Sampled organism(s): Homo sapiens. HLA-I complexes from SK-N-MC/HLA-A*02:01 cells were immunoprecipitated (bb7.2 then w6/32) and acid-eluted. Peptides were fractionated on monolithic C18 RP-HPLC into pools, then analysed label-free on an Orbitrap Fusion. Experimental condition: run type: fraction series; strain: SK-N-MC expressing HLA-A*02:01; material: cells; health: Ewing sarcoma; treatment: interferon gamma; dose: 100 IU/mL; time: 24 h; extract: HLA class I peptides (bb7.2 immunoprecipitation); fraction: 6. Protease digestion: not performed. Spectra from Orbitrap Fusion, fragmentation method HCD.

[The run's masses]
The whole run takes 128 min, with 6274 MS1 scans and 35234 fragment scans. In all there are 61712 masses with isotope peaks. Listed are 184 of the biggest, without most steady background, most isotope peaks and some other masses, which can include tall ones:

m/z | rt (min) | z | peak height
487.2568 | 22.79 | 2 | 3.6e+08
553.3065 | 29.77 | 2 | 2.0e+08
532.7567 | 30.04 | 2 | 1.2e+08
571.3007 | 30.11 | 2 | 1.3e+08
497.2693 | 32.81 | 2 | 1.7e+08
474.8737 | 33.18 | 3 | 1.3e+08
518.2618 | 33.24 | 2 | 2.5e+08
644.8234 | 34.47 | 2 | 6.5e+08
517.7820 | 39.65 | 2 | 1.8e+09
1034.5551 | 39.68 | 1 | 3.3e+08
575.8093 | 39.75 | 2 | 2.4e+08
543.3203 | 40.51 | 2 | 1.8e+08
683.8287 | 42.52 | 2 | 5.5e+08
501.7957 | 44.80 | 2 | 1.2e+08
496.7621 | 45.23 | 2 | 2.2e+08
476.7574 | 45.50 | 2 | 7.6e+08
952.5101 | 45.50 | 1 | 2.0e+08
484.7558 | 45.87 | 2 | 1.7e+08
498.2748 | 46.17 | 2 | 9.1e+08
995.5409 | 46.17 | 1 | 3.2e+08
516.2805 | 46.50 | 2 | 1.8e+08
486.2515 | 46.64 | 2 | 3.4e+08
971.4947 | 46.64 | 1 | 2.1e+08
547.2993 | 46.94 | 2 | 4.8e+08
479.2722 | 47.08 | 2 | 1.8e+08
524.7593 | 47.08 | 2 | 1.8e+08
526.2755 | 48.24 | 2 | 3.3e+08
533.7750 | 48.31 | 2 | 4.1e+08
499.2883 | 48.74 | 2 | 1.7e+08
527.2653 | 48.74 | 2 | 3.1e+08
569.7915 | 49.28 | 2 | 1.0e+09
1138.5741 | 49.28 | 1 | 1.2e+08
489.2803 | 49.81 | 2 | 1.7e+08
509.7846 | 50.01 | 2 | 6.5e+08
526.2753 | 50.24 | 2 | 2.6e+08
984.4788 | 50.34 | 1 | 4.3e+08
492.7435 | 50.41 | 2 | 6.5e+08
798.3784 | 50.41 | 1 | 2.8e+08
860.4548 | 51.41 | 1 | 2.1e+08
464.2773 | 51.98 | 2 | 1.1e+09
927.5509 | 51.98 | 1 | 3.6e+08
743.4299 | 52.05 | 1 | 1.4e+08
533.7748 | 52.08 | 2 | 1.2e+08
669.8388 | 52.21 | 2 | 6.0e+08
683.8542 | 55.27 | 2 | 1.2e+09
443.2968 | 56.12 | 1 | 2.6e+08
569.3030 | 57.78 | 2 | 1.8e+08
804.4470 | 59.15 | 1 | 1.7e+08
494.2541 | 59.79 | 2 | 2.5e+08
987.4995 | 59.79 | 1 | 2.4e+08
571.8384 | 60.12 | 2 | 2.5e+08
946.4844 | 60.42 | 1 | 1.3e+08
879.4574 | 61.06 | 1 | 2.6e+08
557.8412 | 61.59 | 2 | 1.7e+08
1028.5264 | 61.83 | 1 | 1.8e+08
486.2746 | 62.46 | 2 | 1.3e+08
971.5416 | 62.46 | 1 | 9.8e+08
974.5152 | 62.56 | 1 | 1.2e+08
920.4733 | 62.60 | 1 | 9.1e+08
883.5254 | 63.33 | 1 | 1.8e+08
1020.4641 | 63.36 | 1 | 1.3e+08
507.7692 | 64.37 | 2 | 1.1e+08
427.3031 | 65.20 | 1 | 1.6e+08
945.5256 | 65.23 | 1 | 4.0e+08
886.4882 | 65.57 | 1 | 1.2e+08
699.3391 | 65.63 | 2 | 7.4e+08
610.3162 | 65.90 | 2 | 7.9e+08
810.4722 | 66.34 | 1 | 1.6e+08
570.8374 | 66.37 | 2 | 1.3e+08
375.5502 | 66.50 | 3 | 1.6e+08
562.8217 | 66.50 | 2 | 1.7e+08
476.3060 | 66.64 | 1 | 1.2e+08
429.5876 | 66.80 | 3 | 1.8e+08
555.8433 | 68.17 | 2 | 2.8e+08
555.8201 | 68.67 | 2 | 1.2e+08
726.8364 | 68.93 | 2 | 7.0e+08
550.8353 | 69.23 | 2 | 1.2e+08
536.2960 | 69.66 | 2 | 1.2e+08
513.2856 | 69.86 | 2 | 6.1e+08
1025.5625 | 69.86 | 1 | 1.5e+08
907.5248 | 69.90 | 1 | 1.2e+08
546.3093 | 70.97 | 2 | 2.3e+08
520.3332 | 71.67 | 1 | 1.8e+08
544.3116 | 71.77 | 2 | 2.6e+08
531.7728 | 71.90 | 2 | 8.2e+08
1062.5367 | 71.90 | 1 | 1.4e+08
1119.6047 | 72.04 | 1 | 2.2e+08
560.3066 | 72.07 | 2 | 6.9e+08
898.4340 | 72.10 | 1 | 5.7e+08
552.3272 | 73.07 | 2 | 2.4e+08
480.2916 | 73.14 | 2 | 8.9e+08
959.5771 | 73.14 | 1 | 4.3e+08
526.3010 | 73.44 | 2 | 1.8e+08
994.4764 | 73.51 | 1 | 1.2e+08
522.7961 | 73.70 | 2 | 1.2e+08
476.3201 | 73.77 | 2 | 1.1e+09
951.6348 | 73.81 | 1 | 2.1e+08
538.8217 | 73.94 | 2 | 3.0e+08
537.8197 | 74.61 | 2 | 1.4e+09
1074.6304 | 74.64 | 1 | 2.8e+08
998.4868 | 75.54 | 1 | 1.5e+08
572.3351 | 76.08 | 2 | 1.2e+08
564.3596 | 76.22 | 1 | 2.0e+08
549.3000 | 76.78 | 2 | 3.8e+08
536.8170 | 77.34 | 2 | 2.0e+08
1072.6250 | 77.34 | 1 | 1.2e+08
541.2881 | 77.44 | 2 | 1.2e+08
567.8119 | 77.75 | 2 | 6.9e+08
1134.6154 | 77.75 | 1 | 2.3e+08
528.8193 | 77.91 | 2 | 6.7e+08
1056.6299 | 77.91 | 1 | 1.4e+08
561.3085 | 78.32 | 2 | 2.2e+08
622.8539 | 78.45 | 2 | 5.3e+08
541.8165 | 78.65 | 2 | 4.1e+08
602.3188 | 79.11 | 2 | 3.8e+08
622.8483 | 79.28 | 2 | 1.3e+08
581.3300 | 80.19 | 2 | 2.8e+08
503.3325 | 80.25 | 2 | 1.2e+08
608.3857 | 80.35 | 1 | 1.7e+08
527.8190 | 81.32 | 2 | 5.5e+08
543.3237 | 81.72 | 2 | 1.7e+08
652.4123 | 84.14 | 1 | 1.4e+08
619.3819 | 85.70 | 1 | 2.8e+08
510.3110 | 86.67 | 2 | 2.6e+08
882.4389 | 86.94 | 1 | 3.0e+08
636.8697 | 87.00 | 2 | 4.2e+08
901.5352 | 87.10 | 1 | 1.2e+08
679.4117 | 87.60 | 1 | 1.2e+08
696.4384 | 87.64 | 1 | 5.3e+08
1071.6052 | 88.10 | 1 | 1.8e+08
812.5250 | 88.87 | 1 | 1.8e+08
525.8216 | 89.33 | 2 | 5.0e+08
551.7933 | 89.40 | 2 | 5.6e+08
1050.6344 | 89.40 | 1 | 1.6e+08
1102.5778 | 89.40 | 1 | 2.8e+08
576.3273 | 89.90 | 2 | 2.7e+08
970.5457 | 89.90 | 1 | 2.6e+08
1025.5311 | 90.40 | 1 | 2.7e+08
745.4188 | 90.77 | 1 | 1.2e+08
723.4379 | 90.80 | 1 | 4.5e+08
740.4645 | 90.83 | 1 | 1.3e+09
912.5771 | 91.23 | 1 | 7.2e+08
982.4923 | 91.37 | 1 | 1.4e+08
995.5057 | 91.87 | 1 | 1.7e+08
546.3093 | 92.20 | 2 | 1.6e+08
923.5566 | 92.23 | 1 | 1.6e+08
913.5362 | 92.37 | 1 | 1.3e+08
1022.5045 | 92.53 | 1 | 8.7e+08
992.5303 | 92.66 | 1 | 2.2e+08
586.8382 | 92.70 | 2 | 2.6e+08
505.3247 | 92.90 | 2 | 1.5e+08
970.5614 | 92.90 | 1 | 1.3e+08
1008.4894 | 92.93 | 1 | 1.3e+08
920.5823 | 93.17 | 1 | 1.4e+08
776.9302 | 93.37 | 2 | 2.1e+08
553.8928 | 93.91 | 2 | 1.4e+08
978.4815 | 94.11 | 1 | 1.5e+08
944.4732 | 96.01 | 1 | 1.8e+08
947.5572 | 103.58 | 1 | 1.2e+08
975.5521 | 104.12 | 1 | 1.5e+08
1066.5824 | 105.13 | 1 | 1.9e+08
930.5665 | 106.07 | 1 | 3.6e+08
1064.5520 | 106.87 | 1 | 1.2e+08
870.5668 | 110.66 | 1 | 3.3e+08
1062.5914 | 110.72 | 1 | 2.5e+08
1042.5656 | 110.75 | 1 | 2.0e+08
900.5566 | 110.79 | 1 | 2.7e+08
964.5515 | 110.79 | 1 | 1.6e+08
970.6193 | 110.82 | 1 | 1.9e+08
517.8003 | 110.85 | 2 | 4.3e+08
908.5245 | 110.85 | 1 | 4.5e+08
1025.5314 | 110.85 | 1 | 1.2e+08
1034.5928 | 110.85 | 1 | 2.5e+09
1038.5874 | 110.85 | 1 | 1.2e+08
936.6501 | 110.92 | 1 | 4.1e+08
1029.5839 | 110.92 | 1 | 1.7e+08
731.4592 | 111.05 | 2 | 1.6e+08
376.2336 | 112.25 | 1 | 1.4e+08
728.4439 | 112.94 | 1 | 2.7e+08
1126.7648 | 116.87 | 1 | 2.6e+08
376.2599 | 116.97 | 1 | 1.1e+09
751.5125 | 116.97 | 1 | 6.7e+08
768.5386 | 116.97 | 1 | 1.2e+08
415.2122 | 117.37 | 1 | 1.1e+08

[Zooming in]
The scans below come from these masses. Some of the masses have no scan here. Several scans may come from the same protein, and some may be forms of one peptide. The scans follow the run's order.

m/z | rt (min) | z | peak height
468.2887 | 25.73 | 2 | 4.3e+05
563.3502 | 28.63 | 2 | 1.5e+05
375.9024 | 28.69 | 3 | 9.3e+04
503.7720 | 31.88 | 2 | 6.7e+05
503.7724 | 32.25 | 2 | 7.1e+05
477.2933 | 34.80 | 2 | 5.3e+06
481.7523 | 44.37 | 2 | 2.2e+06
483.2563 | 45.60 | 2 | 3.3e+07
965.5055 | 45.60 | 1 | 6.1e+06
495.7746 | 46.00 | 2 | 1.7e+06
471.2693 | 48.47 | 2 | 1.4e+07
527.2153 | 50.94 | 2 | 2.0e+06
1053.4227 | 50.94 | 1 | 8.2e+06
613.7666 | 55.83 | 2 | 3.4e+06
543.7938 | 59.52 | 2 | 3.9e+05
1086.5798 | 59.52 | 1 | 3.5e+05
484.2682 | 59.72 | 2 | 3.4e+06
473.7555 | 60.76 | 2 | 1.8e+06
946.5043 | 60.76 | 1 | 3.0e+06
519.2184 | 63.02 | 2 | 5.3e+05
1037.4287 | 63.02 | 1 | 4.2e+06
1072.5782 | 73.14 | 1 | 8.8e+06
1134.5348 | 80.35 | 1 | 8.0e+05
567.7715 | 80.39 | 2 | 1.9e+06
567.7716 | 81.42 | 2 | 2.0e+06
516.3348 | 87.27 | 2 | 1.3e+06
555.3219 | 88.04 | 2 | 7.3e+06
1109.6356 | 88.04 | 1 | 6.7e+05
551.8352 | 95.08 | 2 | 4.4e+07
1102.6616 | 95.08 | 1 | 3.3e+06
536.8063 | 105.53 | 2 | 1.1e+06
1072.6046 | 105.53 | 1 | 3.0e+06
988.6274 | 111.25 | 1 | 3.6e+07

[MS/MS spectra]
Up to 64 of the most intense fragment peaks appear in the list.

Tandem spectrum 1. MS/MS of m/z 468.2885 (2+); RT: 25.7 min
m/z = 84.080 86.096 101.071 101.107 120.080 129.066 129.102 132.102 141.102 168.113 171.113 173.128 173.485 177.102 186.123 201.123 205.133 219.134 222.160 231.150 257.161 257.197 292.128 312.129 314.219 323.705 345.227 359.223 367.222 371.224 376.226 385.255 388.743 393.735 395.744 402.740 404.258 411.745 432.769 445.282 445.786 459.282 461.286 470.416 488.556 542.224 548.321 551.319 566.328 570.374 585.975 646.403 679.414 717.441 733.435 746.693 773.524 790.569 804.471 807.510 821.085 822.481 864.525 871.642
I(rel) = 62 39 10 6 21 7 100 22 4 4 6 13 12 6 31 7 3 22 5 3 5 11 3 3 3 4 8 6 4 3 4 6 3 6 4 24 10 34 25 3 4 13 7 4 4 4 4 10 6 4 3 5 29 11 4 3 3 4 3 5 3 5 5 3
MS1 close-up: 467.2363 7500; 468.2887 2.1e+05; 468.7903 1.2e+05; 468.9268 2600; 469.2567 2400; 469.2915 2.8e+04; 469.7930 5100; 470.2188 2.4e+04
Hits:
1. AGKKKGFSL [very high, 99%]
Protein: Guanylate-binding protein 1 (GBP1, P32455)
Matched peaks: 84.080 is Imm-K-NH3 | 86.096 is Imm-L/I | 101.071 is a2+ | 101.107 is Imm-K | 120.080 is Imm-F | 129.066 is b2+ | 132.102 is y1+ | 186.123 is internal-GK | 201.123 is y2-H2O+ | 219.134 is y2+ | 257.161 is b3+ | 257.197 is internal-KK | 292.128 is internal-GFS | 314.219 is internal-GKK | 359.223 is b7++ | 385.255 is b4+ | 393.735 is b8-H2O++ | 395.744 is y7-NH3++ | 402.740 is b8++ | 404.258 is y7++ | 432.769 is y8++ | 459.282 is precursor-H2O++ | 461.286 is internal-KKGF | 551.319 is y5+ | 570.374 is b6+ | 679.414 is y6+ | 717.441 is b7+ | 804.471 is b8+ | 807.510 is y7+ | 864.525 is y8+

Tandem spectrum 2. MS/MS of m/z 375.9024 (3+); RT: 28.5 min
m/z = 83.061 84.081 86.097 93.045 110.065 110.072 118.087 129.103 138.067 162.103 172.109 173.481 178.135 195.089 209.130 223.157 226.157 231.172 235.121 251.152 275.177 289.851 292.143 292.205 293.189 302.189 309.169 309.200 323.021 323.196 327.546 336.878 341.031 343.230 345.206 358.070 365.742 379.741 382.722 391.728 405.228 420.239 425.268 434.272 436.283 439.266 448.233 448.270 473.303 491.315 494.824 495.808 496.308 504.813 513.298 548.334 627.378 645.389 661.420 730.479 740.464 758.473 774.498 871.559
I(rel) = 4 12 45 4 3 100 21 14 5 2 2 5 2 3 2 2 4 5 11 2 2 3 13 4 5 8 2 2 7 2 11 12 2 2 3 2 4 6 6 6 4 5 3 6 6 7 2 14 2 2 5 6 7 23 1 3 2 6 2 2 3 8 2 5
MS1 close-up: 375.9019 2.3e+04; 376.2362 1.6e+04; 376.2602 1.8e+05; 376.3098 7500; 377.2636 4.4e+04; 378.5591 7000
Hits:
1. HPKKPGHILV [very high, 99%]
Protein: Guanylate-binding protein 1 (GBP1, P32455)
Matched peaks: 84.081 is Imm-K-NH3 | 86.097 is Imm-L/I | 110.072 is Imm-H | 118.087 is y1+ | 195.089 is internal-GH | 223.157 is internal-HI-CO | 226.157 is internal-PK | 231.172 is y2+ | 235.121 is b2+ | 251.152 is internal-HI | 292.143 is internal-PGH | 323.196 is b6++ | 345.206 is b3-H2O+ | 382.722 is b7-H2O++ | 391.728 is b7++ | 405.228 is internal-PGHI | 420.239 is internal-KPGH | 439.266 is b8-H2O++ | 448.270 is b8++ | 473.303 is b4-H2O+ | 491.315 is b4+ | 494.824 is y9++ | 495.808 is b9-H2O++ | 496.308 is b9-H2O++ 13C | 504.813 is b9++ | 627.378 is b6-H2O+ | 645.389 is b6+

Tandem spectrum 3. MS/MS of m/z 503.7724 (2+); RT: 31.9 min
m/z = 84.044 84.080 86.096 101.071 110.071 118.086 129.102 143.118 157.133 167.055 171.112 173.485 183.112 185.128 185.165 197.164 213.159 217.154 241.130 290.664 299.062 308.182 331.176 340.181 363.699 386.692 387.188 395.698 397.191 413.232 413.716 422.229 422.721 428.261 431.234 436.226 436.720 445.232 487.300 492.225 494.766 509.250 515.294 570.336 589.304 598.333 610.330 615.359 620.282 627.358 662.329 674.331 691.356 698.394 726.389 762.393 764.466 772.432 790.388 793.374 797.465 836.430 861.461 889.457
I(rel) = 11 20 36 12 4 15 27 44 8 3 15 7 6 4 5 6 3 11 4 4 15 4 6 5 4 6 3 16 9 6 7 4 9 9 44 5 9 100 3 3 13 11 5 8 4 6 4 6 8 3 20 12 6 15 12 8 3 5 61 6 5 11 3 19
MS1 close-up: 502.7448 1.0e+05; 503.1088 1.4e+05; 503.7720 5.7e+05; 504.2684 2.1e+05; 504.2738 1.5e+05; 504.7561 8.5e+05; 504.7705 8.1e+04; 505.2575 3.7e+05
Hits:
1. GLTRSM[+15.9949]QVV [very high, 99%]
Protein: Guanine nucleotide-binding protein-like 3 (GNL3, Q9BVP2)
Matched peaks: 84.044 is Imm-Q-NH3 | 86.096 is Imm-L/I | 101.071 is Imm-Q | 118.086 is y1+ | 143.118 is a2+ | 171.112 is b2+ | 217.154 is y2+ | 386.692 is b7-H2O++ | 387.188 is b7-NH3++ | 395.698 is b7++ | 428.261 is b4+ | 436.226 is b8-H2O++ | 436.720 is b8-NH3++ | 445.232 is b8++ | 487.300 is a5+ | 492.225 is internal-TRSM[+15.9949] | 494.766 is precursor-H2O++ | 515.294 is b5+ | 598.333 is b6-CH4SO+ | 662.329 is b6+ | 726.389 is b7-CH4SO+ | 762.393 is a7+ | 772.432 is y7-CH4SO+ | 790.388 is b7+ | 836.430 is y7+ | 861.461 is a8+ | 889.457 is b8+

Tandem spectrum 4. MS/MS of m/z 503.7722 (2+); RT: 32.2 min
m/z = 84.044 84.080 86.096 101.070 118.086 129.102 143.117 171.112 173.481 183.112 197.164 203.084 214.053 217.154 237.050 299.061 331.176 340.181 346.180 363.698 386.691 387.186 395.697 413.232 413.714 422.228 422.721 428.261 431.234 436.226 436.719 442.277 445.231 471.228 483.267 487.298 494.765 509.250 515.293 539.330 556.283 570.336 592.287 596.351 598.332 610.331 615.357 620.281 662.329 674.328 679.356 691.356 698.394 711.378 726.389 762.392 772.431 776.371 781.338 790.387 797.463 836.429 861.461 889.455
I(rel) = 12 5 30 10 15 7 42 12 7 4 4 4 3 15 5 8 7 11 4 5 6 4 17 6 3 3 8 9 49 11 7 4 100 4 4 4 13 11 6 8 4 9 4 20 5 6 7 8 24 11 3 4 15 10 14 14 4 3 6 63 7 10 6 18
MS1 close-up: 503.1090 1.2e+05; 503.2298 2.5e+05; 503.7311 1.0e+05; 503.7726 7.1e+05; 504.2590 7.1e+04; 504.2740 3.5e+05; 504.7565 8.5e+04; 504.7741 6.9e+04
The same precursor as scan 3 and at about the same time. Shared peaks include that scan's b6+, b7+, b7++, b8+, b8++, y1+, y2+ and y7+.
Hits:
1. GLTRSM[+15.9949]QVV [very high, 99%]
Protein: Guanine nucleotide-binding protein-like 3 (GNL3, Q9BVP2)
Matched peaks: 84.044 is Imm-Q-NH3 | 86.096 is Imm-L/I | 101.070 is Imm-Q | 118.086 is y1+ | 143.117 is a2+ | 171.112 is b2+ | 217.154 is y2+ | 386.691 is b7-H2O++ | 387.186 is b7-NH3++ | 395.697 is b7++ | 428.261 is b4+ | 436.226 is b8-H2O++ | 436.719 is b8-NH3++ | 445.231 is b8++ | 487.298 is a5+ | 494.765 is precursor-H2O++ | 515.293 is b5+ | 598.332 is b6-CH4SO+ | 662.329 is b6+ | 726.389 is b7-CH4SO+ | 762.392 is a7+ | 772.431 is y7-CH4SO+ | 790.387 is b7+ | 836.429 is y7+ | 861.461 is a8+ | 889.455 is b8+

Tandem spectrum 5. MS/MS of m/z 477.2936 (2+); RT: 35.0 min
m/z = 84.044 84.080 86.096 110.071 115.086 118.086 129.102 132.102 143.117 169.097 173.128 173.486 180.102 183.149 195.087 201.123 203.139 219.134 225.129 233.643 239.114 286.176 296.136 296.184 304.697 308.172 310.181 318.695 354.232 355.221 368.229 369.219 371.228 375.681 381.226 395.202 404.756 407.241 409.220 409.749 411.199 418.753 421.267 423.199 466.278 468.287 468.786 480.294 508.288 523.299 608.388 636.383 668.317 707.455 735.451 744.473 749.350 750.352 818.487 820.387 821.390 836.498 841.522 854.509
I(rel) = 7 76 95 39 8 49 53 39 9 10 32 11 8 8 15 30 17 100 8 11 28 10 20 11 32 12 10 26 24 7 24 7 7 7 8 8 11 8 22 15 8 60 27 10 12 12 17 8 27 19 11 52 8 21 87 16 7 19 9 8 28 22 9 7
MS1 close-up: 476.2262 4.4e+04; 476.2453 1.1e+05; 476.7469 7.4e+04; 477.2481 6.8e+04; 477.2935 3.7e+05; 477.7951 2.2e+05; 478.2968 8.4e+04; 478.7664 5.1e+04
Hits:
1. KVTHGLVTV [moderate, 75%]
2. KVTHAVVTV [very low, 25%]
More than one peptide fits the precursor and some of the fragments.
Protein: Centriolar coiled-coil protein of 110 kDa (CCP110, O43303), if the peptide is right
Matched peaks for the leading candidate: 84.080 is Imm-K-NH3 | 86.096 is Imm-L/I | 110.071 is Imm-H | 118.086 is y1+ | 195.087 is internal-HG | 201.123 is y2-H2O+ | 219.134 is y2+ | 225.129 is b4-NH3++ | 233.643 is b4++ | 239.114 is internal-TH | 296.136 is internal-THG | 308.172 is internal-HGL | 310.181 is b6-NH3++ | 318.695 is b6++ | 368.229 is b7++ | 371.228 is internal-GLVT | 395.202 is internal-VTHG | 407.241 is internal-HGLV | 409.220 is internal-THGL | 409.749 is b8-H2O++ | 418.753 is b8++ | 466.278 is b4+ | 468.287 is precursor-H2O++ | 523.299 is b5+ | 608.388 is a6+ | 636.383 is b6+ | 707.455 is a7+ | 735.451 is b7+ | 818.487 is b8-H2O+ | 836.498 is b8+

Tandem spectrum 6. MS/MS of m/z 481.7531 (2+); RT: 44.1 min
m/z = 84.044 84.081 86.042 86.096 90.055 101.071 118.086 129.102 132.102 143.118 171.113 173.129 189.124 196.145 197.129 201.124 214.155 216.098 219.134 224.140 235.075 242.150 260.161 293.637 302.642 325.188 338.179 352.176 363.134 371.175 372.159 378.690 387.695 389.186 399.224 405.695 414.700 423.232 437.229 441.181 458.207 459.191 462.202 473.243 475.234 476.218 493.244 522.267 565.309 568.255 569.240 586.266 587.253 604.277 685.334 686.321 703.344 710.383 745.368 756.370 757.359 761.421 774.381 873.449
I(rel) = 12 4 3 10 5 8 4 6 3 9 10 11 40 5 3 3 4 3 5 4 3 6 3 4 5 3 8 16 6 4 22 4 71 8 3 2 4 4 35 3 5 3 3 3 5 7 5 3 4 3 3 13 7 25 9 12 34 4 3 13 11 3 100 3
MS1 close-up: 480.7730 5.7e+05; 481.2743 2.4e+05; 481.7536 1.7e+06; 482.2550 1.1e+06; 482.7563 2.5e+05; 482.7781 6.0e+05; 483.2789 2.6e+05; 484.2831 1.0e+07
Hits:
1. QLM[+15.9949]SQVAVA [very high, 99%]
Protein: 26S proteasome non-ATPase regulatory subunit 2 (PSMD2, Q13200)
Matched peaks: 84.044 is Imm-Q-NH3 | 86.096 is Imm-L/I | 90.055 is y1+ | 101.071 is a1+ | 171.113 is y2-H2O+ | 189.124 is y2+ | 214.155 is a2+ | 216.098 is internal-SQ | 224.140 is b2-H2O+ | 235.075 is internal-M[+15.9949]S | 242.150 is b2+ | 260.161 is y3+ | 325.188 is b3-CH4SO+ | 363.134 is internal-M[+15.9949]SQ | 371.175 is b3-H2O+ | 372.159 is b3-NH3+ | 389.186 is b3+ | 458.207 is b4-H2O+ | 459.191 is b4-NH3+ | 462.202 is internal-M[+15.9949]SQV | 473.243 is precursor-NH3++ | 476.218 is b4+ | 586.266 is b5-H2O+ | 587.253 is b5-NH3+ | 604.277 is b5+ | 685.334 is b6-H2O+ | 686.321 is b6-NH3+ | 703.344 is b6+ | 710.383 is b7-CH4SO+ | 756.370 is b7-H2O+ | 757.359 is b7-NH3+ | 774.381 is b7+ | 873.449 is b8+

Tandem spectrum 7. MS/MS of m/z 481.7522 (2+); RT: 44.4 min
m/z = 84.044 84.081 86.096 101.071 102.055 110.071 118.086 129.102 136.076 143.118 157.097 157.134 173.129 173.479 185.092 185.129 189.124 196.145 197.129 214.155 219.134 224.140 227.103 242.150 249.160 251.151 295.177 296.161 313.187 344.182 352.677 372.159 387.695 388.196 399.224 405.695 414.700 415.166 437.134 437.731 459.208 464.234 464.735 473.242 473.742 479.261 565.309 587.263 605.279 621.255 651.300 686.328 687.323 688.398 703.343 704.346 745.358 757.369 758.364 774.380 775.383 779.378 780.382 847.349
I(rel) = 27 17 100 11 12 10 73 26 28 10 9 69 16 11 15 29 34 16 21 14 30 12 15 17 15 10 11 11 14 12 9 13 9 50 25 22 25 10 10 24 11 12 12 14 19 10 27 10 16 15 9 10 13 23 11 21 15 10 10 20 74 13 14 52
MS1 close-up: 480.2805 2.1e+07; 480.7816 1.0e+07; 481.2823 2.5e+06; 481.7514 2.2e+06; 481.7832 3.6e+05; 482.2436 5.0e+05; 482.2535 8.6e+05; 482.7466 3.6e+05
The same precursor as scan 6 and at about the same time. Recurring here: that scan's b2+, b6+, b7+ and y2+.
Hits:
1. QLM[+15.9949]SQVAVA [high, 90%]
Protein: 26S proteasome non-ATPase regulatory subunit 2 (PSMD2, Q13200)
Matched peaks: 84.044 is Imm-Q-NH3 | 86.096 is Imm-L/I | 101.071 is a1+ | 189.124 is y2+ | 214.155 is a2+ | 224.140 is b2-H2O+ | 242.150 is b2+ | 372.159 is b3-NH3+ | 473.242 is precursor-NH3++ | 686.328 is b6-NH3+ | 703.343 is b6+ | 757.369 is b7-NH3+ | 774.380 is b7+
Probable co-eluting peptide: ALSSM[+15.9949]DPEV (2+), giving 118.086 is y1+ | 185.129 is b2+ | 344.182 is y3+ | 459.208 is y4+ | 621.255 is b6+ | 847.349 is b8+

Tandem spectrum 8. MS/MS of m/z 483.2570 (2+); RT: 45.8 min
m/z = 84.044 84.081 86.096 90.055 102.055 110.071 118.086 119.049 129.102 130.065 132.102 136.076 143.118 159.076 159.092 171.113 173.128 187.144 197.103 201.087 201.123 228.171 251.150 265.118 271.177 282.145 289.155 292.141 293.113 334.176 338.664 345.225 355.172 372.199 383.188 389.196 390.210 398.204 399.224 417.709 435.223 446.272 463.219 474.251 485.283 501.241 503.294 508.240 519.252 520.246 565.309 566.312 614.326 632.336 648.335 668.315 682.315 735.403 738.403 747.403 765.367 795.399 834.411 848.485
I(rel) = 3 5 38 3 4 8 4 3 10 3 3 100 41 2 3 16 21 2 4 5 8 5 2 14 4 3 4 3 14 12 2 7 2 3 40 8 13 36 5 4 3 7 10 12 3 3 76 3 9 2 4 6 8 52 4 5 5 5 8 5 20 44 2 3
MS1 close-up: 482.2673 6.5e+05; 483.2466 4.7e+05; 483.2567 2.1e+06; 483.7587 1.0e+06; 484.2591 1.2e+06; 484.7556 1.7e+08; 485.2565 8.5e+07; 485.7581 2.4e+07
Hits:
1. GLYEGTGRL [very high, 99%]
Protein: DNA (cytosine-5)-methyltransferase 3A (DNMT3A, Q9Y6K1) (or a close relative)
Matched peaks: 84.044 is Imm-E-H2O | 86.096 is Imm-L/I | 102.055 is Imm-E | 132.102 is y1+ | 136.076 is Imm-Y | 143.118 is a2+ | 159.076 is internal-GT | 171.113 is b2+ | 265.118 is internal-YE-CO | 271.177 is y2-NH3+ | 293.113 is internal-YE | 334.176 is b3+ | 345.225 is y3+ | 372.199 is internal-GTGR | 389.196 is y7-H2O++ | 398.204 is y7++ | 417.709 is b8++ | 435.223 is a4+ | 446.272 is y4+ | 463.219 is b4+ | 474.251 is precursor-H2O++ | 485.283 is y5-H2O+ | 503.294 is y5+ | 520.246 is b5+ | 614.326 is y6-H2O+ | 632.336 is y6+ | 795.399 is y7+ | 834.411 is b8+

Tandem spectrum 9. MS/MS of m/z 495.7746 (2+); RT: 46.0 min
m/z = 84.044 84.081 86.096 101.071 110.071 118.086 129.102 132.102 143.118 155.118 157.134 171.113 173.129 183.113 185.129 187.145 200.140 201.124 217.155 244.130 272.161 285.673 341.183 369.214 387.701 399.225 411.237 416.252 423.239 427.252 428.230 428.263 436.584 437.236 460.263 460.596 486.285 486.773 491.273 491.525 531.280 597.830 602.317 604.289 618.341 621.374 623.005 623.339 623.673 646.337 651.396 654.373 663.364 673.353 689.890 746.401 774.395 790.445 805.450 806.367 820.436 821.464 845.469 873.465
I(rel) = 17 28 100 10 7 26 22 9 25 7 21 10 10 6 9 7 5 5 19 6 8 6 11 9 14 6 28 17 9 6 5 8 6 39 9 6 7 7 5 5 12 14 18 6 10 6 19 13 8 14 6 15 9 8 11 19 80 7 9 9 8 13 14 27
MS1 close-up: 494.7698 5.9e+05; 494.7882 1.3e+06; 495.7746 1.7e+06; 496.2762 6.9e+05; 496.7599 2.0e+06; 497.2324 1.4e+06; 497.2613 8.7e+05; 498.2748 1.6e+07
Against scan 4, the neutral mass is about 16.00 Da lighter. Recurring here: scan 4's b2+, b4+, y1+ and y2+. Shifted by that mass, divided by the ion's charge: scan 4's b6+ to 646.337, b7+ to 774.395, b7++ to 387.701, b8+ to 873.465, b8++ to 437.236.
Hits:
1. GLTRSMQVV [very high, 99%]
Protein: Guanine nucleotide-binding protein-like 3 (GNL3, Q9BVP2)
Matched peaks: 84.044 is Imm-Q-NH3 | 86.096 is Imm-L/I | 101.071 is Imm-Q | 118.086 is y1+ | 143.118 is a2+ | 171.113 is b2+ | 217.155 is y2+ | 272.161 is b3+ | 387.701 is b7++ | 411.237 is b4-NH3+ | 428.230 is b8-H2O++ | 428.263 is b4+ | 437.236 is b8++ | 486.773 is precursor-H2O++ | 618.341 is a6+ | 646.337 is b6+ | 746.401 is a7+ | 774.395 is b7+ | 820.436 is y7+ | 845.469 is a8+ | 873.465 is b8+

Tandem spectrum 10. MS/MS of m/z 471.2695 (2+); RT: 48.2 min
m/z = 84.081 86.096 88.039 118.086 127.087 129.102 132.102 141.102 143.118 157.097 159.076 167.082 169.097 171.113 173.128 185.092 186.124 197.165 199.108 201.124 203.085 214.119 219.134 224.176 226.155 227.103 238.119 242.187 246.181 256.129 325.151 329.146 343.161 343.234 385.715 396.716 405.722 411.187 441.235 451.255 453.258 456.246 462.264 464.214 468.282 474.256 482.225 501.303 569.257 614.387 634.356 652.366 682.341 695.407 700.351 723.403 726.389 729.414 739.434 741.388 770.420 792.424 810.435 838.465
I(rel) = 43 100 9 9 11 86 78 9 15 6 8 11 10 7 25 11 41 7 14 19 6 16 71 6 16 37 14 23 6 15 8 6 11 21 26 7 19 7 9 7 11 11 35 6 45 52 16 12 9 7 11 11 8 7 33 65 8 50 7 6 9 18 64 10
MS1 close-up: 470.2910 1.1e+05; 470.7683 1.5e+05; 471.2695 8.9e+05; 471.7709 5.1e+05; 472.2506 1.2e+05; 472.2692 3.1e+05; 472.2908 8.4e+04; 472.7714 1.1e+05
Hits:
1. KLPEPSASL [very high, 99%]
Protein: Ribonuclease H2 subunit B (RNASEH2B, Q5TBB1)
Matched peaks: 84.081 is Imm-K-NH3 | 86.096 is Imm-L/I | 132.102 is y1+ | 157.097 is internal-PS-CO | 159.076 is internal-SA | 167.082 is internal-PS-H2O | 185.092 is internal-PS | 199.108 is internal-PE-CO | 201.124 is y2-H2O+ | 219.134 is y2+ | 224.176 is b2-H2O+ | 227.103 is internal-PE | 238.119 is internal-PSA-H2O | 242.187 is b2+ | 256.129 is internal-PSA | 343.161 is internal-PSAS | 396.716 is b8-H2O++ | 405.722 is b8++ | 411.187 is internal-PEPS | 451.255 is b4-NH3+ | 456.246 is y5-H2O+ | 462.264 is precursor-H2O++ | 468.282 is b4+ | 474.256 is y5+ | 482.225 is internal-PEPSA | 569.257 is internal-PEPSAS | 634.356 is b6-H2O+ | 652.366 is b6+ | 682.341 is y7-H2O+ | 695.407 is a7+ | 700.351 is y7+ | 723.403 is b7+ | 792.424 is b8-H2O+ | 810.435 is b8+
Probable co-eluting peptide: NVDISAPKV (2+), giving 118.086 is y1+ | 214.119 is b2+ | 246.181 is y2+ | 329.146 is b3+ | 343.234 is y3+ | 501.303 is y5+ | 614.387 is y6+ | 729.414 is y7+

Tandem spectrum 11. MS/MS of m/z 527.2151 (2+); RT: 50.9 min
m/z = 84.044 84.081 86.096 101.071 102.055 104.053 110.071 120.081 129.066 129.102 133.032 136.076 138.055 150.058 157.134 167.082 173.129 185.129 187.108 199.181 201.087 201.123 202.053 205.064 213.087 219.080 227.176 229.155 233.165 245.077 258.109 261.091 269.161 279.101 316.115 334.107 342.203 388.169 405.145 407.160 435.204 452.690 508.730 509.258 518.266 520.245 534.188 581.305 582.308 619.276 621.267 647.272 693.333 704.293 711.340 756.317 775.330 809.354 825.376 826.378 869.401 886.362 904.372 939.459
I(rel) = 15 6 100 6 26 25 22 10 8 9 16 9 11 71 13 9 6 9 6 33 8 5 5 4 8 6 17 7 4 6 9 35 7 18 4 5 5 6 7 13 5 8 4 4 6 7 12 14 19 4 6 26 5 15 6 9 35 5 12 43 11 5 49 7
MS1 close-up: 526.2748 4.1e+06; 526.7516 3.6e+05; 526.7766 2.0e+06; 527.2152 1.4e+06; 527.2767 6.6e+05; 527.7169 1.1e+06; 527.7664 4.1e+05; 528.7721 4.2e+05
Hits:
1. AM[+15.9949]GEEIGAEM [very high, 99%]
Protein: 26S proteasome non-ATPase regulatory subunit 2 (PSMD2, Q13200)
Matched peaks: 84.044 is Imm-E-H2O | 86.096 is Imm-L/I | 101.071 is internal-GA-CO | 102.055 is Imm-E | 104.053 is Imm-M | 129.066 is internal-GA | 150.058 is y1+ | 201.087 is internal-AE | 205.064 is internal-M[+15.9949]G | 219.080 is b2+ | 258.109 is internal-GAE | 261.091 is y2-H2O+ | 279.101 is y2+ | 316.115 is internal-GEE | 334.107 is internal-M[+15.9949]GE | 405.145 is b4+ | 407.160 is y4+ | 520.245 is y5+ | 534.188 is b5+ | 619.276 is a6+ | 647.272 is b6+ | 704.293 is b7+ | 775.330 is b8+ | 886.362 is b9-H2O+ | 904.372 is b9+

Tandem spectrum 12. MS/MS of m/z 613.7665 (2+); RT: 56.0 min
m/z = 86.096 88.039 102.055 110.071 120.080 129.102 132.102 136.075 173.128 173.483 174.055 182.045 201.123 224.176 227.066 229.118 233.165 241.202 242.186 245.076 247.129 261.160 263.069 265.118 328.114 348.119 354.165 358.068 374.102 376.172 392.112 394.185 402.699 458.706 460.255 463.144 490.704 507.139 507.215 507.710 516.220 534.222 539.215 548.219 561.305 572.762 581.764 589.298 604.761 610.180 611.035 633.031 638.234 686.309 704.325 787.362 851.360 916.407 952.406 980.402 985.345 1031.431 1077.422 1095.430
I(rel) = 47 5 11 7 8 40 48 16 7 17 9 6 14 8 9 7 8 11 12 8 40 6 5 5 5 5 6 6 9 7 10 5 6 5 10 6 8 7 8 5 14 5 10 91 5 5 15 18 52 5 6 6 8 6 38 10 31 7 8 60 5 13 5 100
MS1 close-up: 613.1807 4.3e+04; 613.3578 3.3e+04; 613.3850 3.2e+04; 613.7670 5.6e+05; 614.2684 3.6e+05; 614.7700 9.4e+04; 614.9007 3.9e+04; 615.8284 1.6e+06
Hits: no reliable match

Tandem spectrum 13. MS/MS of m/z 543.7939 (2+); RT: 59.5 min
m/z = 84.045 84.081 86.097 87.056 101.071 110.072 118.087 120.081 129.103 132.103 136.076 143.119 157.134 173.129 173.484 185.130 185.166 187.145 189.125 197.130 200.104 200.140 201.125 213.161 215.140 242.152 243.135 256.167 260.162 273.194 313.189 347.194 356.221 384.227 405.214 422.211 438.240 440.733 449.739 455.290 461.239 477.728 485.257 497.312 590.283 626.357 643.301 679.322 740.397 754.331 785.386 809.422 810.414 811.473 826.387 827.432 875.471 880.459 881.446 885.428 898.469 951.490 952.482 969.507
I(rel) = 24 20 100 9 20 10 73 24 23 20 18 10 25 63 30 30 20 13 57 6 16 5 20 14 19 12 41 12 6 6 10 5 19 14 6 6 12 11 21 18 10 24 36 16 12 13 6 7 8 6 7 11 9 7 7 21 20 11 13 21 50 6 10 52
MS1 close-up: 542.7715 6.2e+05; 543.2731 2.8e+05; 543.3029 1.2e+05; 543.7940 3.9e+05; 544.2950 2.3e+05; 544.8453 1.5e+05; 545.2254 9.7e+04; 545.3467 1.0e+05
Hits:
1. ALAQIENSAAV [very high, 99%]
Protein: Guanylate-binding protein 1 (GBP1, P32455) (or a close relative)
Matched peaks: 84.045 is Imm-E-H2O | 86.097 is Imm-L/I | 87.056 is Imm-N | 101.071 is Imm-Q | 118.087 is y1+ | 157.134 is a2+ | 185.130 is b2+ | 189.125 is y2+ | 200.104 is internal-AQ | 215.140 is internal-IE-CO | 242.152 is y3-H2O+ | 243.135 is internal-IE | 256.167 is b3+ | 260.162 is y3+ | 313.189 is internal-LAQ | 347.194 is y4+ | 384.227 is b4+ | 461.239 is y5+ | 497.312 is b5+ | 590.283 is y6+ | 626.357 is b6+ | 740.397 is b7+ | 809.422 is b8-H2O+ | 827.432 is b8+ | 880.459 is b9-H2O+ | 881.446 is b9-NH3+ | 898.469 is b9+ | 951.490 is b10-H2O+ | 952.482 is b10-NH3+ | 969.507 is b10+

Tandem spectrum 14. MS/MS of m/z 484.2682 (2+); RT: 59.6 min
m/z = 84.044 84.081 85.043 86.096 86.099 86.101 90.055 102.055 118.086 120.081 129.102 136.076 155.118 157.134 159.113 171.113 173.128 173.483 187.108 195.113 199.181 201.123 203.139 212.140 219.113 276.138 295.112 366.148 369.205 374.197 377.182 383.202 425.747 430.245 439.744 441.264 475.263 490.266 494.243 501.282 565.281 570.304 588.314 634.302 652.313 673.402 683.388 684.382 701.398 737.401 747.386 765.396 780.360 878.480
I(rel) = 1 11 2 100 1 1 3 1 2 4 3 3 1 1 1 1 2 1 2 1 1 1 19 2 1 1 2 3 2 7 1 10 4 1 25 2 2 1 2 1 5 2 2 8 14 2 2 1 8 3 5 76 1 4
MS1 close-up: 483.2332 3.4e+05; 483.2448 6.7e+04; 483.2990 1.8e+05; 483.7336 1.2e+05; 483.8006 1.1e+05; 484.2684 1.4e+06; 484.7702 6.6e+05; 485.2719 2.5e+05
Hits:
1. KM[+15.9949]FAASLLA [very high, 99%]
Protein: Ubiquinol-cytochrome c reductase complex assembly factor 6 (UQCC6, Q69YU5)
Matched peaks: 84.081 is Imm-K-NH3 | 86.096 is Imm-L/I | 90.055 is y1+ | 120.081 is Imm-F | 173.128 is internal-SL-CO | 201.123 is internal-SL | 203.139 is y2+ | 212.140 is b2-CH4SO+ | 219.113 is internal-FA | 276.138 is b2+ | 295.112 is internal-M[+15.9949]F | 366.148 is internal-M[+15.9949]FA | 374.197 is b7-H2O++ | 377.182 is internal-FAAS | 383.202 is b7++ | 430.245 is b4-CH4SO+ | 439.744 is b8++ | 475.263 is precursor-H2O++ | 494.243 is b4+ | 501.282 is b5-CH4SO+ | 565.281 is b5+ | 588.314 is b6-CH4SO+ | 634.302 is b6-H2O+ | 652.313 is b6+ | 701.398 is b7-CH4SO+ | 737.401 is a7+ | 747.386 is b7-H2O+ | 765.396 is b7+ | 878.480 is b8+

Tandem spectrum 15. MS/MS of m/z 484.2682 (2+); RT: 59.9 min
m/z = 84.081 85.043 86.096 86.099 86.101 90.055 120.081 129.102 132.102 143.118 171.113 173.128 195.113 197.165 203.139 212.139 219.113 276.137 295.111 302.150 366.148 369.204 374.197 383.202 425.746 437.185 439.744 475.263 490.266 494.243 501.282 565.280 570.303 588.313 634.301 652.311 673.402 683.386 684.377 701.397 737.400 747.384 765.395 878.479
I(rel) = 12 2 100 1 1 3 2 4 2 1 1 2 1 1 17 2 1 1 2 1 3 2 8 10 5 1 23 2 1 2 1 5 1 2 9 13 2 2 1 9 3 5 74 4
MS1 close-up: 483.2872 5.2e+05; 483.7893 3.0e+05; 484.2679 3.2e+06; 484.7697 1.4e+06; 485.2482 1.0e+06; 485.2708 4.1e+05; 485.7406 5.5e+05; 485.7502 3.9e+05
The same precursor as scan 14 and at about the same time. The peaks in common include scan 14's b5+, b6+, b7+, b7++, b8+, b8++, y1+ and y2+.
Hits:
1. KM[+15.9949]FAASLLA [very high, 99%]
Protein: Ubiquinol-cytochrome c reductase complex assembly factor 6 (UQCC6, Q69YU5)
Matched peaks: 84.081 is Imm-K-NH3 | 86.096 is Imm-L/I | 90.055 is y1+ | 120.081 is Imm-F | 203.139 is y2+ | 212.139 is b2-CH4SO+ | 219.113 is internal-FA | 276.137 is b2+ | 295.111 is internal-M[+15.9949]F | 366.148 is internal-M[+15.9949]FA | 374.197 is b7-H2O++ | 383.202 is b7++ | 437.185 is internal-M[+15.9949]FAA | 439.744 is b8++ | 475.263 is precursor-H2O++ | 494.243 is b4+ | 501.282 is b5-CH4SO+ | 565.280 is b5+ | 588.313 is b6-CH4SO+ | 634.301 is b6-H2O+ | 652.311 is b6+ | 701.397 is b7-CH4SO+ | 737.400 is a7+ | 747.384 is b7-H2O+ | 765.395 is b7+ | 878.479 is b8+

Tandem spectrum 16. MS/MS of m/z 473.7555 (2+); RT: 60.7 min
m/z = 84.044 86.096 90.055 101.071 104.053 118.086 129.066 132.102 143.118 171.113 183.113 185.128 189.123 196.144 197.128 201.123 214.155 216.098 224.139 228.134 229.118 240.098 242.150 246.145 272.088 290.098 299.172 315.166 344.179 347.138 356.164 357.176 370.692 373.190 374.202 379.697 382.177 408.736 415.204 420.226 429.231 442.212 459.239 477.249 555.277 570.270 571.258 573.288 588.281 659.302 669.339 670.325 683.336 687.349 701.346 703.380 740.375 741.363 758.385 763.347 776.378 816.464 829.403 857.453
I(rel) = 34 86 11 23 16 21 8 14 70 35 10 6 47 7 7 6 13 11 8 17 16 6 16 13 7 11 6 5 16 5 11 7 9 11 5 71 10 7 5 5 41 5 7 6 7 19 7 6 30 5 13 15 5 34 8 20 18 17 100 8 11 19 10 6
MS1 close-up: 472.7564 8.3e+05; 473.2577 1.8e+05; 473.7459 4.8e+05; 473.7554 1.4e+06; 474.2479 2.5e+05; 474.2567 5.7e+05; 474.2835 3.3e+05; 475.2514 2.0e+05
Against scan 7, the neutral mass is about 15.99 Da lighter. Recurring here: that scan's b2+ and y2+. Shifted by that mass: that scan's b6+ to 687.349, b7+ to 758.385.
Hits:
1. QLMSQVAVA [very high, 99%]
Protein: 26S proteasome non-ATPase regulatory subunit 2 (PSMD2, Q13200)
Matched peaks: 84.044 is Imm-Q-NH3 | 86.096 is Imm-L/I | 90.055 is y1+ | 101.071 is a1+ | 104.053 is Imm-M | 189.123 is y2+ | 214.155 is a2+ | 216.098 is internal-SQ | 224.139 is b2-H2O+ | 228.134 is internal-QV | 242.150 is b2+ | 299.172 is internal-QVA | 315.166 is internal-SQV | 347.138 is internal-MSQ | 356.164 is b3-NH3+ | 373.190 is b3+ | 442.212 is b4-H2O+ | 570.270 is b5-H2O+ | 571.258 is b5-NH3+ | 588.281 is b5+ | 669.339 is b6-H2O+ | 670.325 is b6-NH3+ | 687.349 is b6+ | 740.375 is b7-H2O+ | 741.363 is b7-NH3+ | 758.385 is b7+ | 857.453 is b8+
Probable co-eluting peptide: GLSSDLQQV (2+), giving 118.086 is y1+ | 171.113 is b2+ | 246.145 is y2+ | 374.202 is y3+ | 573.288 is b6+ | 701.346 is b7+ | 776.378 is y7+ | 829.403 is b8+

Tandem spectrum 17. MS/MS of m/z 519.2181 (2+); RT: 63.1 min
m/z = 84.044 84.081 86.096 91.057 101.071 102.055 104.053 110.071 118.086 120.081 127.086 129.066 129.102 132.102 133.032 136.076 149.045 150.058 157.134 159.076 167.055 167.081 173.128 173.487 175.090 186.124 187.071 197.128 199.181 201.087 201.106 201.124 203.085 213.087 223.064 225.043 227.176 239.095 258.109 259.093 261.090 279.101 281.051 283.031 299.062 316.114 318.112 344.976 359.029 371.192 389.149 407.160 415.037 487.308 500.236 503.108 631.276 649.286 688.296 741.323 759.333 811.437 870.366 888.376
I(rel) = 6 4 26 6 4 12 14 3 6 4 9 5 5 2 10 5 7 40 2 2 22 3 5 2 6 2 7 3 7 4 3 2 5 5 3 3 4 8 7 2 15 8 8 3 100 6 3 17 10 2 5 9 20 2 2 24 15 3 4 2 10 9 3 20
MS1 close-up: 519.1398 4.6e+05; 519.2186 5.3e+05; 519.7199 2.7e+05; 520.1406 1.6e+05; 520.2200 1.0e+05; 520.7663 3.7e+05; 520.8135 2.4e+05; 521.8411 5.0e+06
Compared with scan 11, this peptide measures about 15.99 Da lighter. Shared peaks include scan 11's y1+, y2+ and y4+. Moved by the same mass: that scan's b2+ to 203.085, b4+ to 389.149, b6+ to 631.276, b7+ to 688.296, b8+ to 759.333.
Hits:
1. AMGEEIGAEM [very high, 99%]
Protein: 26S proteasome non-ATPase regulatory subunit 2 (PSMD2, Q13200)
Matched peaks: 84.044 is Imm-E-H2O | 86.096 is Imm-L/I | 102.055 is Imm-E | 104.053 is Imm-M | 150.058 is y1+ | 175.090 is a2+ | 203.085 is b2+ | 258.109 is internal-GAE | 261.090 is y2-H2O+ | 279.101 is y2+ | 316.114 is internal-GEE | 318.112 is internal-MGE | 371.192 is internal-EIGA | 389.149 is b4+ | 407.160 is y4+ | 631.276 is b6+ | 649.286 is y6+ | 688.296 is b7+ | 741.323 is b8-H2O+ | 759.333 is b8+ | 870.366 is b9-H2O+ | 888.376 is b9+

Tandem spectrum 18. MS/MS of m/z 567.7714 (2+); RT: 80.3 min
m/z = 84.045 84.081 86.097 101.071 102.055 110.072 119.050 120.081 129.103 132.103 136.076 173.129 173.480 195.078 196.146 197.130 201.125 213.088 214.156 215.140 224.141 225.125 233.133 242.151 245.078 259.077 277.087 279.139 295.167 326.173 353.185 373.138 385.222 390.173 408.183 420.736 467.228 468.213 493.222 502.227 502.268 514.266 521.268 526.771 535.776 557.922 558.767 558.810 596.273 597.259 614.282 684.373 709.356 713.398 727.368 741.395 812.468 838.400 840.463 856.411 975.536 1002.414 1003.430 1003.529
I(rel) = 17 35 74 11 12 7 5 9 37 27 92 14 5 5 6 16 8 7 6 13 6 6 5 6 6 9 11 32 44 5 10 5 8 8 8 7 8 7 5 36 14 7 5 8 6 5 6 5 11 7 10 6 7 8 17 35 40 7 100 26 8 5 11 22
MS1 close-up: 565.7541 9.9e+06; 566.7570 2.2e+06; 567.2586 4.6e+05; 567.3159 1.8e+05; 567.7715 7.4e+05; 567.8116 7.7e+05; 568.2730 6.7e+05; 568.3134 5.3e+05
Hits:
1. QLQDELEM[+15.9949]L [very high, 99%]
Protein: 26S proteasome non-ATPase regulatory subunit 2 (PSMD2, Q13200)
Matched peaks: 84.045 is Imm-E-H2O | 86.097 is Imm-L/I | 101.071 is a1+ | 102.055 is Imm-E | 132.103 is y1+ | 214.156 is a2+ | 215.140 is y2-CH4SO+ | 224.141 is b2-H2O+ | 225.125 is b2-NH3+ | 242.151 is b2+ | 279.139 is y2+ | 353.185 is b3-NH3+ | 373.138 is internal-QDE | 390.173 is y3-H2O+ | 408.183 is y3+ | 467.228 is b4-H2O+ | 468.213 is b4-NH3+ | 521.268 is y4+ | 535.776 is precursor-CH4SO++ | 558.767 is precursor-H2O++ | 596.273 is b5-H2O+ | 597.259 is b5-NH3+ | 614.282 is b5+ | 709.356 is b6-H2O+ | 727.368 is b6+ | 838.400 is b7-H2O+ | 856.411 is b7+

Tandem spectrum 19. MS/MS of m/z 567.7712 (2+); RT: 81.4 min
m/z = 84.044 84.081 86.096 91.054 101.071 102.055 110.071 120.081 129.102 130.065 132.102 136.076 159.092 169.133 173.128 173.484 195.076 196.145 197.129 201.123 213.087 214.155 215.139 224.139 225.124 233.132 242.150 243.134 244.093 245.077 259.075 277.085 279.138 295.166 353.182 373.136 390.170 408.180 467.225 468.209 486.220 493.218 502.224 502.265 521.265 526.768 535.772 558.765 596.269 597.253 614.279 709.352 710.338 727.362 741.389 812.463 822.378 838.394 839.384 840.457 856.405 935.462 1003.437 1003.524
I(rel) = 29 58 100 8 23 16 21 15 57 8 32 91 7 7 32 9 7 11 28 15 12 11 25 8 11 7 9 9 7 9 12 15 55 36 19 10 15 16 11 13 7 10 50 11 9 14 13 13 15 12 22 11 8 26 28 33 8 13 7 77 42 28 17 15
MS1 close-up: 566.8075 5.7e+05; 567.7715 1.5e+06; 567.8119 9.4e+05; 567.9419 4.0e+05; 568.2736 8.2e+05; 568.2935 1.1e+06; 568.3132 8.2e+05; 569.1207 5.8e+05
The same precursor as scan 18. Shared peaks include scan 18's b2+, b5+, b6+, b7+, y1+, y2+, y3+ and y4+.
Hits:
1. QLQDELEM[+15.9949]L [very high, 99%]
Protein: 26S proteasome non-ATPase regulatory subunit 2 (PSMD2, Q13200)
Matched peaks: 84.044 is Imm-E-H2O | 86.096 is Imm-L/I | 101.071 is a1+ | 102.055 is Imm-E | 132.102 is y1+ | 214.155 is a2+ | 215.139 is y2-CH4SO+ | 224.139 is b2-H2O+ | 225.124 is b2-NH3+ | 242.150 is b2+ | 279.138 is y2+ | 353.182 is b3-NH3+ | 373.136 is internal-QDE | 390.170 is y3-H2O+ | 408.180 is y3+ | 467.225 is b4-H2O+ | 468.209 is b4-NH3+ | 486.220 is internal-LQDE | 521.265 is y4+ | 535.772 is precursor-CH4SO++ | 558.765 is precursor-H2O++ | 596.269 is b5-H2O+ | 597.253 is b5-NH3+ | 614.279 is b5+ | 709.352 is b6-H2O+ | 710.338 is b6-NH3+ | 727.362 is b6+ | 838.394 is b7-H2O+ | 839.384 is b7-NH3+ | 856.405 is b7+ | 1003.437 is b8+

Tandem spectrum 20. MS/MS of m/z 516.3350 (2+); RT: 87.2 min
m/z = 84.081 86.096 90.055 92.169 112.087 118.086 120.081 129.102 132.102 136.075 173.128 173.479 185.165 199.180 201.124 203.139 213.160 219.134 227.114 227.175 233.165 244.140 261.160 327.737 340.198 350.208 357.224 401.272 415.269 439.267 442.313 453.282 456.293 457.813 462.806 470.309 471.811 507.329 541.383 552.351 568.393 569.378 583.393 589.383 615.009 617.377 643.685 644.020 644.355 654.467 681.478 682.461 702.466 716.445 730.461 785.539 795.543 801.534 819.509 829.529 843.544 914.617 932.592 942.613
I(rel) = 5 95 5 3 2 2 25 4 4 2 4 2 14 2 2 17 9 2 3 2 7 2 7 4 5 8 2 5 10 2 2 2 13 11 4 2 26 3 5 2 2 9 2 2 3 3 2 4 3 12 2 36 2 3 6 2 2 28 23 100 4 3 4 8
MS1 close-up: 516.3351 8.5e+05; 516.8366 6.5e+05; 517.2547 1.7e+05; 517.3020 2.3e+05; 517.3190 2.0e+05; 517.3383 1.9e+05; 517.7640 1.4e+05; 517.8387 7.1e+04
Hits:
1. VLSRLLFIA [very high, 99%]
Protein: Leucine-rich repeats and immunoglobulin-like domains protein 2 (LRIG2, O94898)
Matched peaks: 86.096 is Imm-L/I | 90.055 is y1+ | 112.087 is Imm-R-NH3 | 120.081 is Imm-F | 173.128 is internal-LS-CO | 185.165 is a2+ | 199.180 is internal-LL-CO | 201.124 is internal-LS | 203.139 is y2+ | 213.160 is b2+ | 227.175 is internal-LL | 233.165 is internal-LF-CO | 244.140 is internal-SR | 261.160 is internal-LF | 350.208 is y3+ | 357.224 is internal-LSR | 415.269 is b7++ | 439.267 is b4-NH3+ | 456.293 is b4+ | 462.806 is b8-H2O++ | 470.309 is internal-LSRL | 471.811 is b8++ | 507.329 is precursor-H2O++ | 541.383 is a5+ | 552.351 is b5-NH3+ | 569.378 is b5+ | 654.467 is a6+ | 682.461 is b6+ | 801.534 is a7+ | 819.509 is y7+ | 829.529 is b7+ | 914.617 is a8+ | 932.592 is y8+ | 942.613 is b8+

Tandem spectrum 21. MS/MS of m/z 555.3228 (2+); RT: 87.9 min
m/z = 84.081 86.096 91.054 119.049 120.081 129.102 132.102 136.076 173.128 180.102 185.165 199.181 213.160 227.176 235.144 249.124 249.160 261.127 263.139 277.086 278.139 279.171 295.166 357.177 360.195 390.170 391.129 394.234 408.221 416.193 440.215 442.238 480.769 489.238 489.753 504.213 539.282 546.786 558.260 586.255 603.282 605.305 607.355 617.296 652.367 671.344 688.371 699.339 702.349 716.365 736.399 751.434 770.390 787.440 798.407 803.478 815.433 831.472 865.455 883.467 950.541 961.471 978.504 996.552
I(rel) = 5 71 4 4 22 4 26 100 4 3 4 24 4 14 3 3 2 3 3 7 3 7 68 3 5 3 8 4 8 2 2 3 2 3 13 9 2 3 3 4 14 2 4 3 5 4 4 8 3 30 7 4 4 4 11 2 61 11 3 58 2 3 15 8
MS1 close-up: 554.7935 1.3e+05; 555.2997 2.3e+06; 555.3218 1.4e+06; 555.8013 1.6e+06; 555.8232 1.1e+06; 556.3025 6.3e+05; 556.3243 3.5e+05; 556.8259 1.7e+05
Hits:
1. LLFERATFL [very high, 99%]
Protein: Ras-related GTP-binding protein A (RRAGA, Q7L523) (or a close relative)
Matched peaks: 86.096 is Imm-L/I | 120.081 is Imm-F | 132.102 is y1+ | 199.181 is a2+ | 227.176 is b2+ | 279.171 is y2+ | 442.238 is y7++ | 480.769 is b8-H2O++ | 607.355 is y5+ | 736.399 is y6+ | 803.478 is a7+ | 831.472 is b7+ | 865.455 is y7-H2O+ | 883.467 is y7+ | 996.552 is y8+

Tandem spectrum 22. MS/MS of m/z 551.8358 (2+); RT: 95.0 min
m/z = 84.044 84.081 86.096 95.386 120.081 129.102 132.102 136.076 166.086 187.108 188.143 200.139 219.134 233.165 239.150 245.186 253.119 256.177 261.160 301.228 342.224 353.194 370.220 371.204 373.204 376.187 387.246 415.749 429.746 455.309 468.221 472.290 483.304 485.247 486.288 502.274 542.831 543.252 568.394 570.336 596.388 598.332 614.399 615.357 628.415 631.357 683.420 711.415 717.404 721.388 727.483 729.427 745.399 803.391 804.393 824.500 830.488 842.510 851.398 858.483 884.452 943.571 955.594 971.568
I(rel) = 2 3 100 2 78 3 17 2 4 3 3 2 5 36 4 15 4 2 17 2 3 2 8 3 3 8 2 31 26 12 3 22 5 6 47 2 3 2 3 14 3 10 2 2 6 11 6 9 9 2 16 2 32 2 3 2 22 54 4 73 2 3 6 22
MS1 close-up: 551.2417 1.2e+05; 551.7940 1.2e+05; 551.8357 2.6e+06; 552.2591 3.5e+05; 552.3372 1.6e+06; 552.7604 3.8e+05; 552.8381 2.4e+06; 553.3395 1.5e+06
Hits:
1. FLDVRNIIL [very high, 99%]
Protein: 26S proteasome non-ATPase regulatory subunit 2 (PSMD2, Q13200)
Matched peaks: 86.096 is Imm-L/I | 120.081 is Imm-F | 132.102 is y1+ | 233.165 is a2+ | 245.186 is y2+ | 256.177 is internal-VR | 261.160 is b2+ | 370.220 is internal-VRN | 371.204 is internal-DVR | 373.204 is b6++ | 376.187 is b3+ | 429.746 is b7++ | 483.304 is internal-VRNI | 485.247 is internal-DVRN | 486.288 is b8++ | 542.831 is precursor-H2O++ | 628.415 is y5+ | 631.357 is b5+ | 717.404 is a6+ | 727.483 is y6+ | 745.399 is b6+ | 824.500 is y7-H2O+ | 830.488 is a7+ | 842.510 is y7+ | 858.483 is b7+ | 943.571 is a8+ | 955.594 is y8+ | 971.568 is b8+

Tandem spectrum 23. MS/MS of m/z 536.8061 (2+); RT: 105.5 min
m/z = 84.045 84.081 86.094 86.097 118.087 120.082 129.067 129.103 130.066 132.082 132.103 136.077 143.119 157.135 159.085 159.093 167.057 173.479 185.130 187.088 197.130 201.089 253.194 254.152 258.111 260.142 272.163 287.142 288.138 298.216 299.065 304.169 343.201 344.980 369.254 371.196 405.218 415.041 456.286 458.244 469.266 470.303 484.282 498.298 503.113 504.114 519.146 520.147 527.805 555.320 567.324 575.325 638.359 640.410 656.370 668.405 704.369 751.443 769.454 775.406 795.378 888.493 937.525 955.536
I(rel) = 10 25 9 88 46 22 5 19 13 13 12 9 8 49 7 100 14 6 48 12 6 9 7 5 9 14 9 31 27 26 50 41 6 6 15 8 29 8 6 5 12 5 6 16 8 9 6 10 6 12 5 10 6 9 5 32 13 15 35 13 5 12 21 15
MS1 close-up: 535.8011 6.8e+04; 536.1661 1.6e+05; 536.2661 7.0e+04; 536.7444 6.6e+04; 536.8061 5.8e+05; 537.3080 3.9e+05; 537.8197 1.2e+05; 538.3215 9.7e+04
Hits:
1. ALLAEGITWV [very high, 99%]
Protein: Calcium load-activated calcium channel (TMCO1, Q9UM00)
Matched peaks: 84.045 is Imm-E-H2O | 86.097 is Imm-L/I | 118.087 is y1+ | 157.135 is a2+ | 159.093 is Imm-W | 185.130 is b2+ | 201.089 is internal-AE | 254.152 is internal-GIT-H2O | 258.111 is internal-AEG | 260.142 is internal-TW-CO | 272.163 is internal-GIT | 288.138 is internal-TW | 298.216 is b3+ | 304.169 is y2+ | 369.254 is b4+ | 371.196 is internal-LAEG | 405.218 is y3+ | 458.244 is internal-GITW | 470.303 is a5+ | 498.298 is b5+ | 527.805 is precursor-H2O++ | 555.320 is b6+ | 575.325 is y5+ | 640.410 is a7+ | 668.405 is b7+ | 704.369 is y6+ | 751.443 is b8-H2O+ | 769.454 is b8+ | 775.406 is y7+ | 888.493 is y8+ | 937.525 is b9-H2O+ | 955.536 is b9+

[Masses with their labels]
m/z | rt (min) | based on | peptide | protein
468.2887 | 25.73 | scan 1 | AGKKKGFSL | GBP1
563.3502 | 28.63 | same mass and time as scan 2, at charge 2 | HPKKPGHILV | GBP1
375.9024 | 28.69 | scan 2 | HPKKPGHILV | GBP1
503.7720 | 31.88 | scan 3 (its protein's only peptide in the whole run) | GLTRSM[+15.9949]QVV | GNL3 (rests on one peptide)
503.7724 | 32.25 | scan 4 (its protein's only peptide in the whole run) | GLTRSM[+15.9949]QVV | GNL3 (rests on one peptide)
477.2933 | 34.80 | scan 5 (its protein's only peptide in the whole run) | KVTHGLVTV (uncertain) | CCP110, if the peptide is right (rests on one peptide)
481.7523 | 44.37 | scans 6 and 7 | QLM[+15.9949]SQVAVA | PSMD2
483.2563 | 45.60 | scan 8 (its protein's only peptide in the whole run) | GLYEGTGRL | DNMT3A (or a close relative) (rests on one peptide)
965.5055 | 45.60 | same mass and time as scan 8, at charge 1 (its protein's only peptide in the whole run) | GLYEGTGRL | DNMT3A (or a close relative) (rests on one peptide)
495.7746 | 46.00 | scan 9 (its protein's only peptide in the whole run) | GLTRSMQVV | GNL3 (rests on one peptide)
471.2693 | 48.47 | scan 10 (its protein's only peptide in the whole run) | KLPEPSASL | RNASEH2B (rests on one peptide)
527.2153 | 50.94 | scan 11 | AM[+15.9949]GEEIGAEM | PSMD2
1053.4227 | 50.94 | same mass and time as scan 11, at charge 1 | AM[+15.9949]GEEIGAEM | PSMD2
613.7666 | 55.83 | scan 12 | unlabelled | -
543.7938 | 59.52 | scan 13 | ALAQIENSAAV | GBP1 (or a close relative)
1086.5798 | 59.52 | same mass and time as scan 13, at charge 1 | ALAQIENSAAV | GBP1 (or a close relative)
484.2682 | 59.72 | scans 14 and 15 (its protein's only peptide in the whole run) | KM[+15.9949]FAASLLA | UQCC6 (rests on one peptide)
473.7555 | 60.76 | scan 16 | QLMSQVAVA | PSMD2
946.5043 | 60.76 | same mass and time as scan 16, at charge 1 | QLMSQVAVA | PSMD2
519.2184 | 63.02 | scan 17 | AMGEEIGAEM | PSMD2
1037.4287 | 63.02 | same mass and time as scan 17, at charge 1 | AMGEEIGAEM | PSMD2
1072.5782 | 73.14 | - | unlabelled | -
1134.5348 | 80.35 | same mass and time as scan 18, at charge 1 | QLQDELEM[+15.9949]L | PSMD2
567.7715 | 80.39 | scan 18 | QLQDELEM[+15.9949]L | PSMD2
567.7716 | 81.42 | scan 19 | QLQDELEM[+15.9949]L | PSMD2
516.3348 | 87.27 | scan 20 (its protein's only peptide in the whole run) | VLSRLLFIA | LRIG2 (rests on one peptide)
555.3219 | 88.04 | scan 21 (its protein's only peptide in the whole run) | LLFERATFL | RRAGA (or a close relative) (rests on one peptide)
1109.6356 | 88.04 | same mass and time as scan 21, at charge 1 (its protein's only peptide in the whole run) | LLFERATFL | RRAGA (or a close relative) (rests on one peptide)
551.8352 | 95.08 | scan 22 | FLDVRNIIL | PSMD2
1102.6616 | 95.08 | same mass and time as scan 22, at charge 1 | FLDVRNIIL | PSMD2
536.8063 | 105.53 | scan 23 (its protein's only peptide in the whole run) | ALLAEGITWV | TMCO1 (rests on one peptide)
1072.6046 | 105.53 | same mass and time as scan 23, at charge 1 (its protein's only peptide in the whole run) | ALLAEGITWV | TMCO1 (rests on one peptide)
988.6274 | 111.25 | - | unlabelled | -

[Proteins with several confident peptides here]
- Scans 1, 2 and 13: 3 peptides of Guanylate-binding protein 1 (GBP1, P32455). These scans cover residues 59-67, 85-94 and 318-328 of its 592 residues. 1 of the peptides could also come from a close relative.
- Scans 6, 7, 11, 16, 17, 18, 19 and 22: 4 peptides of 26S proteasome non-ATPase regulatory subunit 2 (PSMD2, Q13200). These scans cover residues 51-59, 661-670, 786-794 and 803-811 of its 908 residues.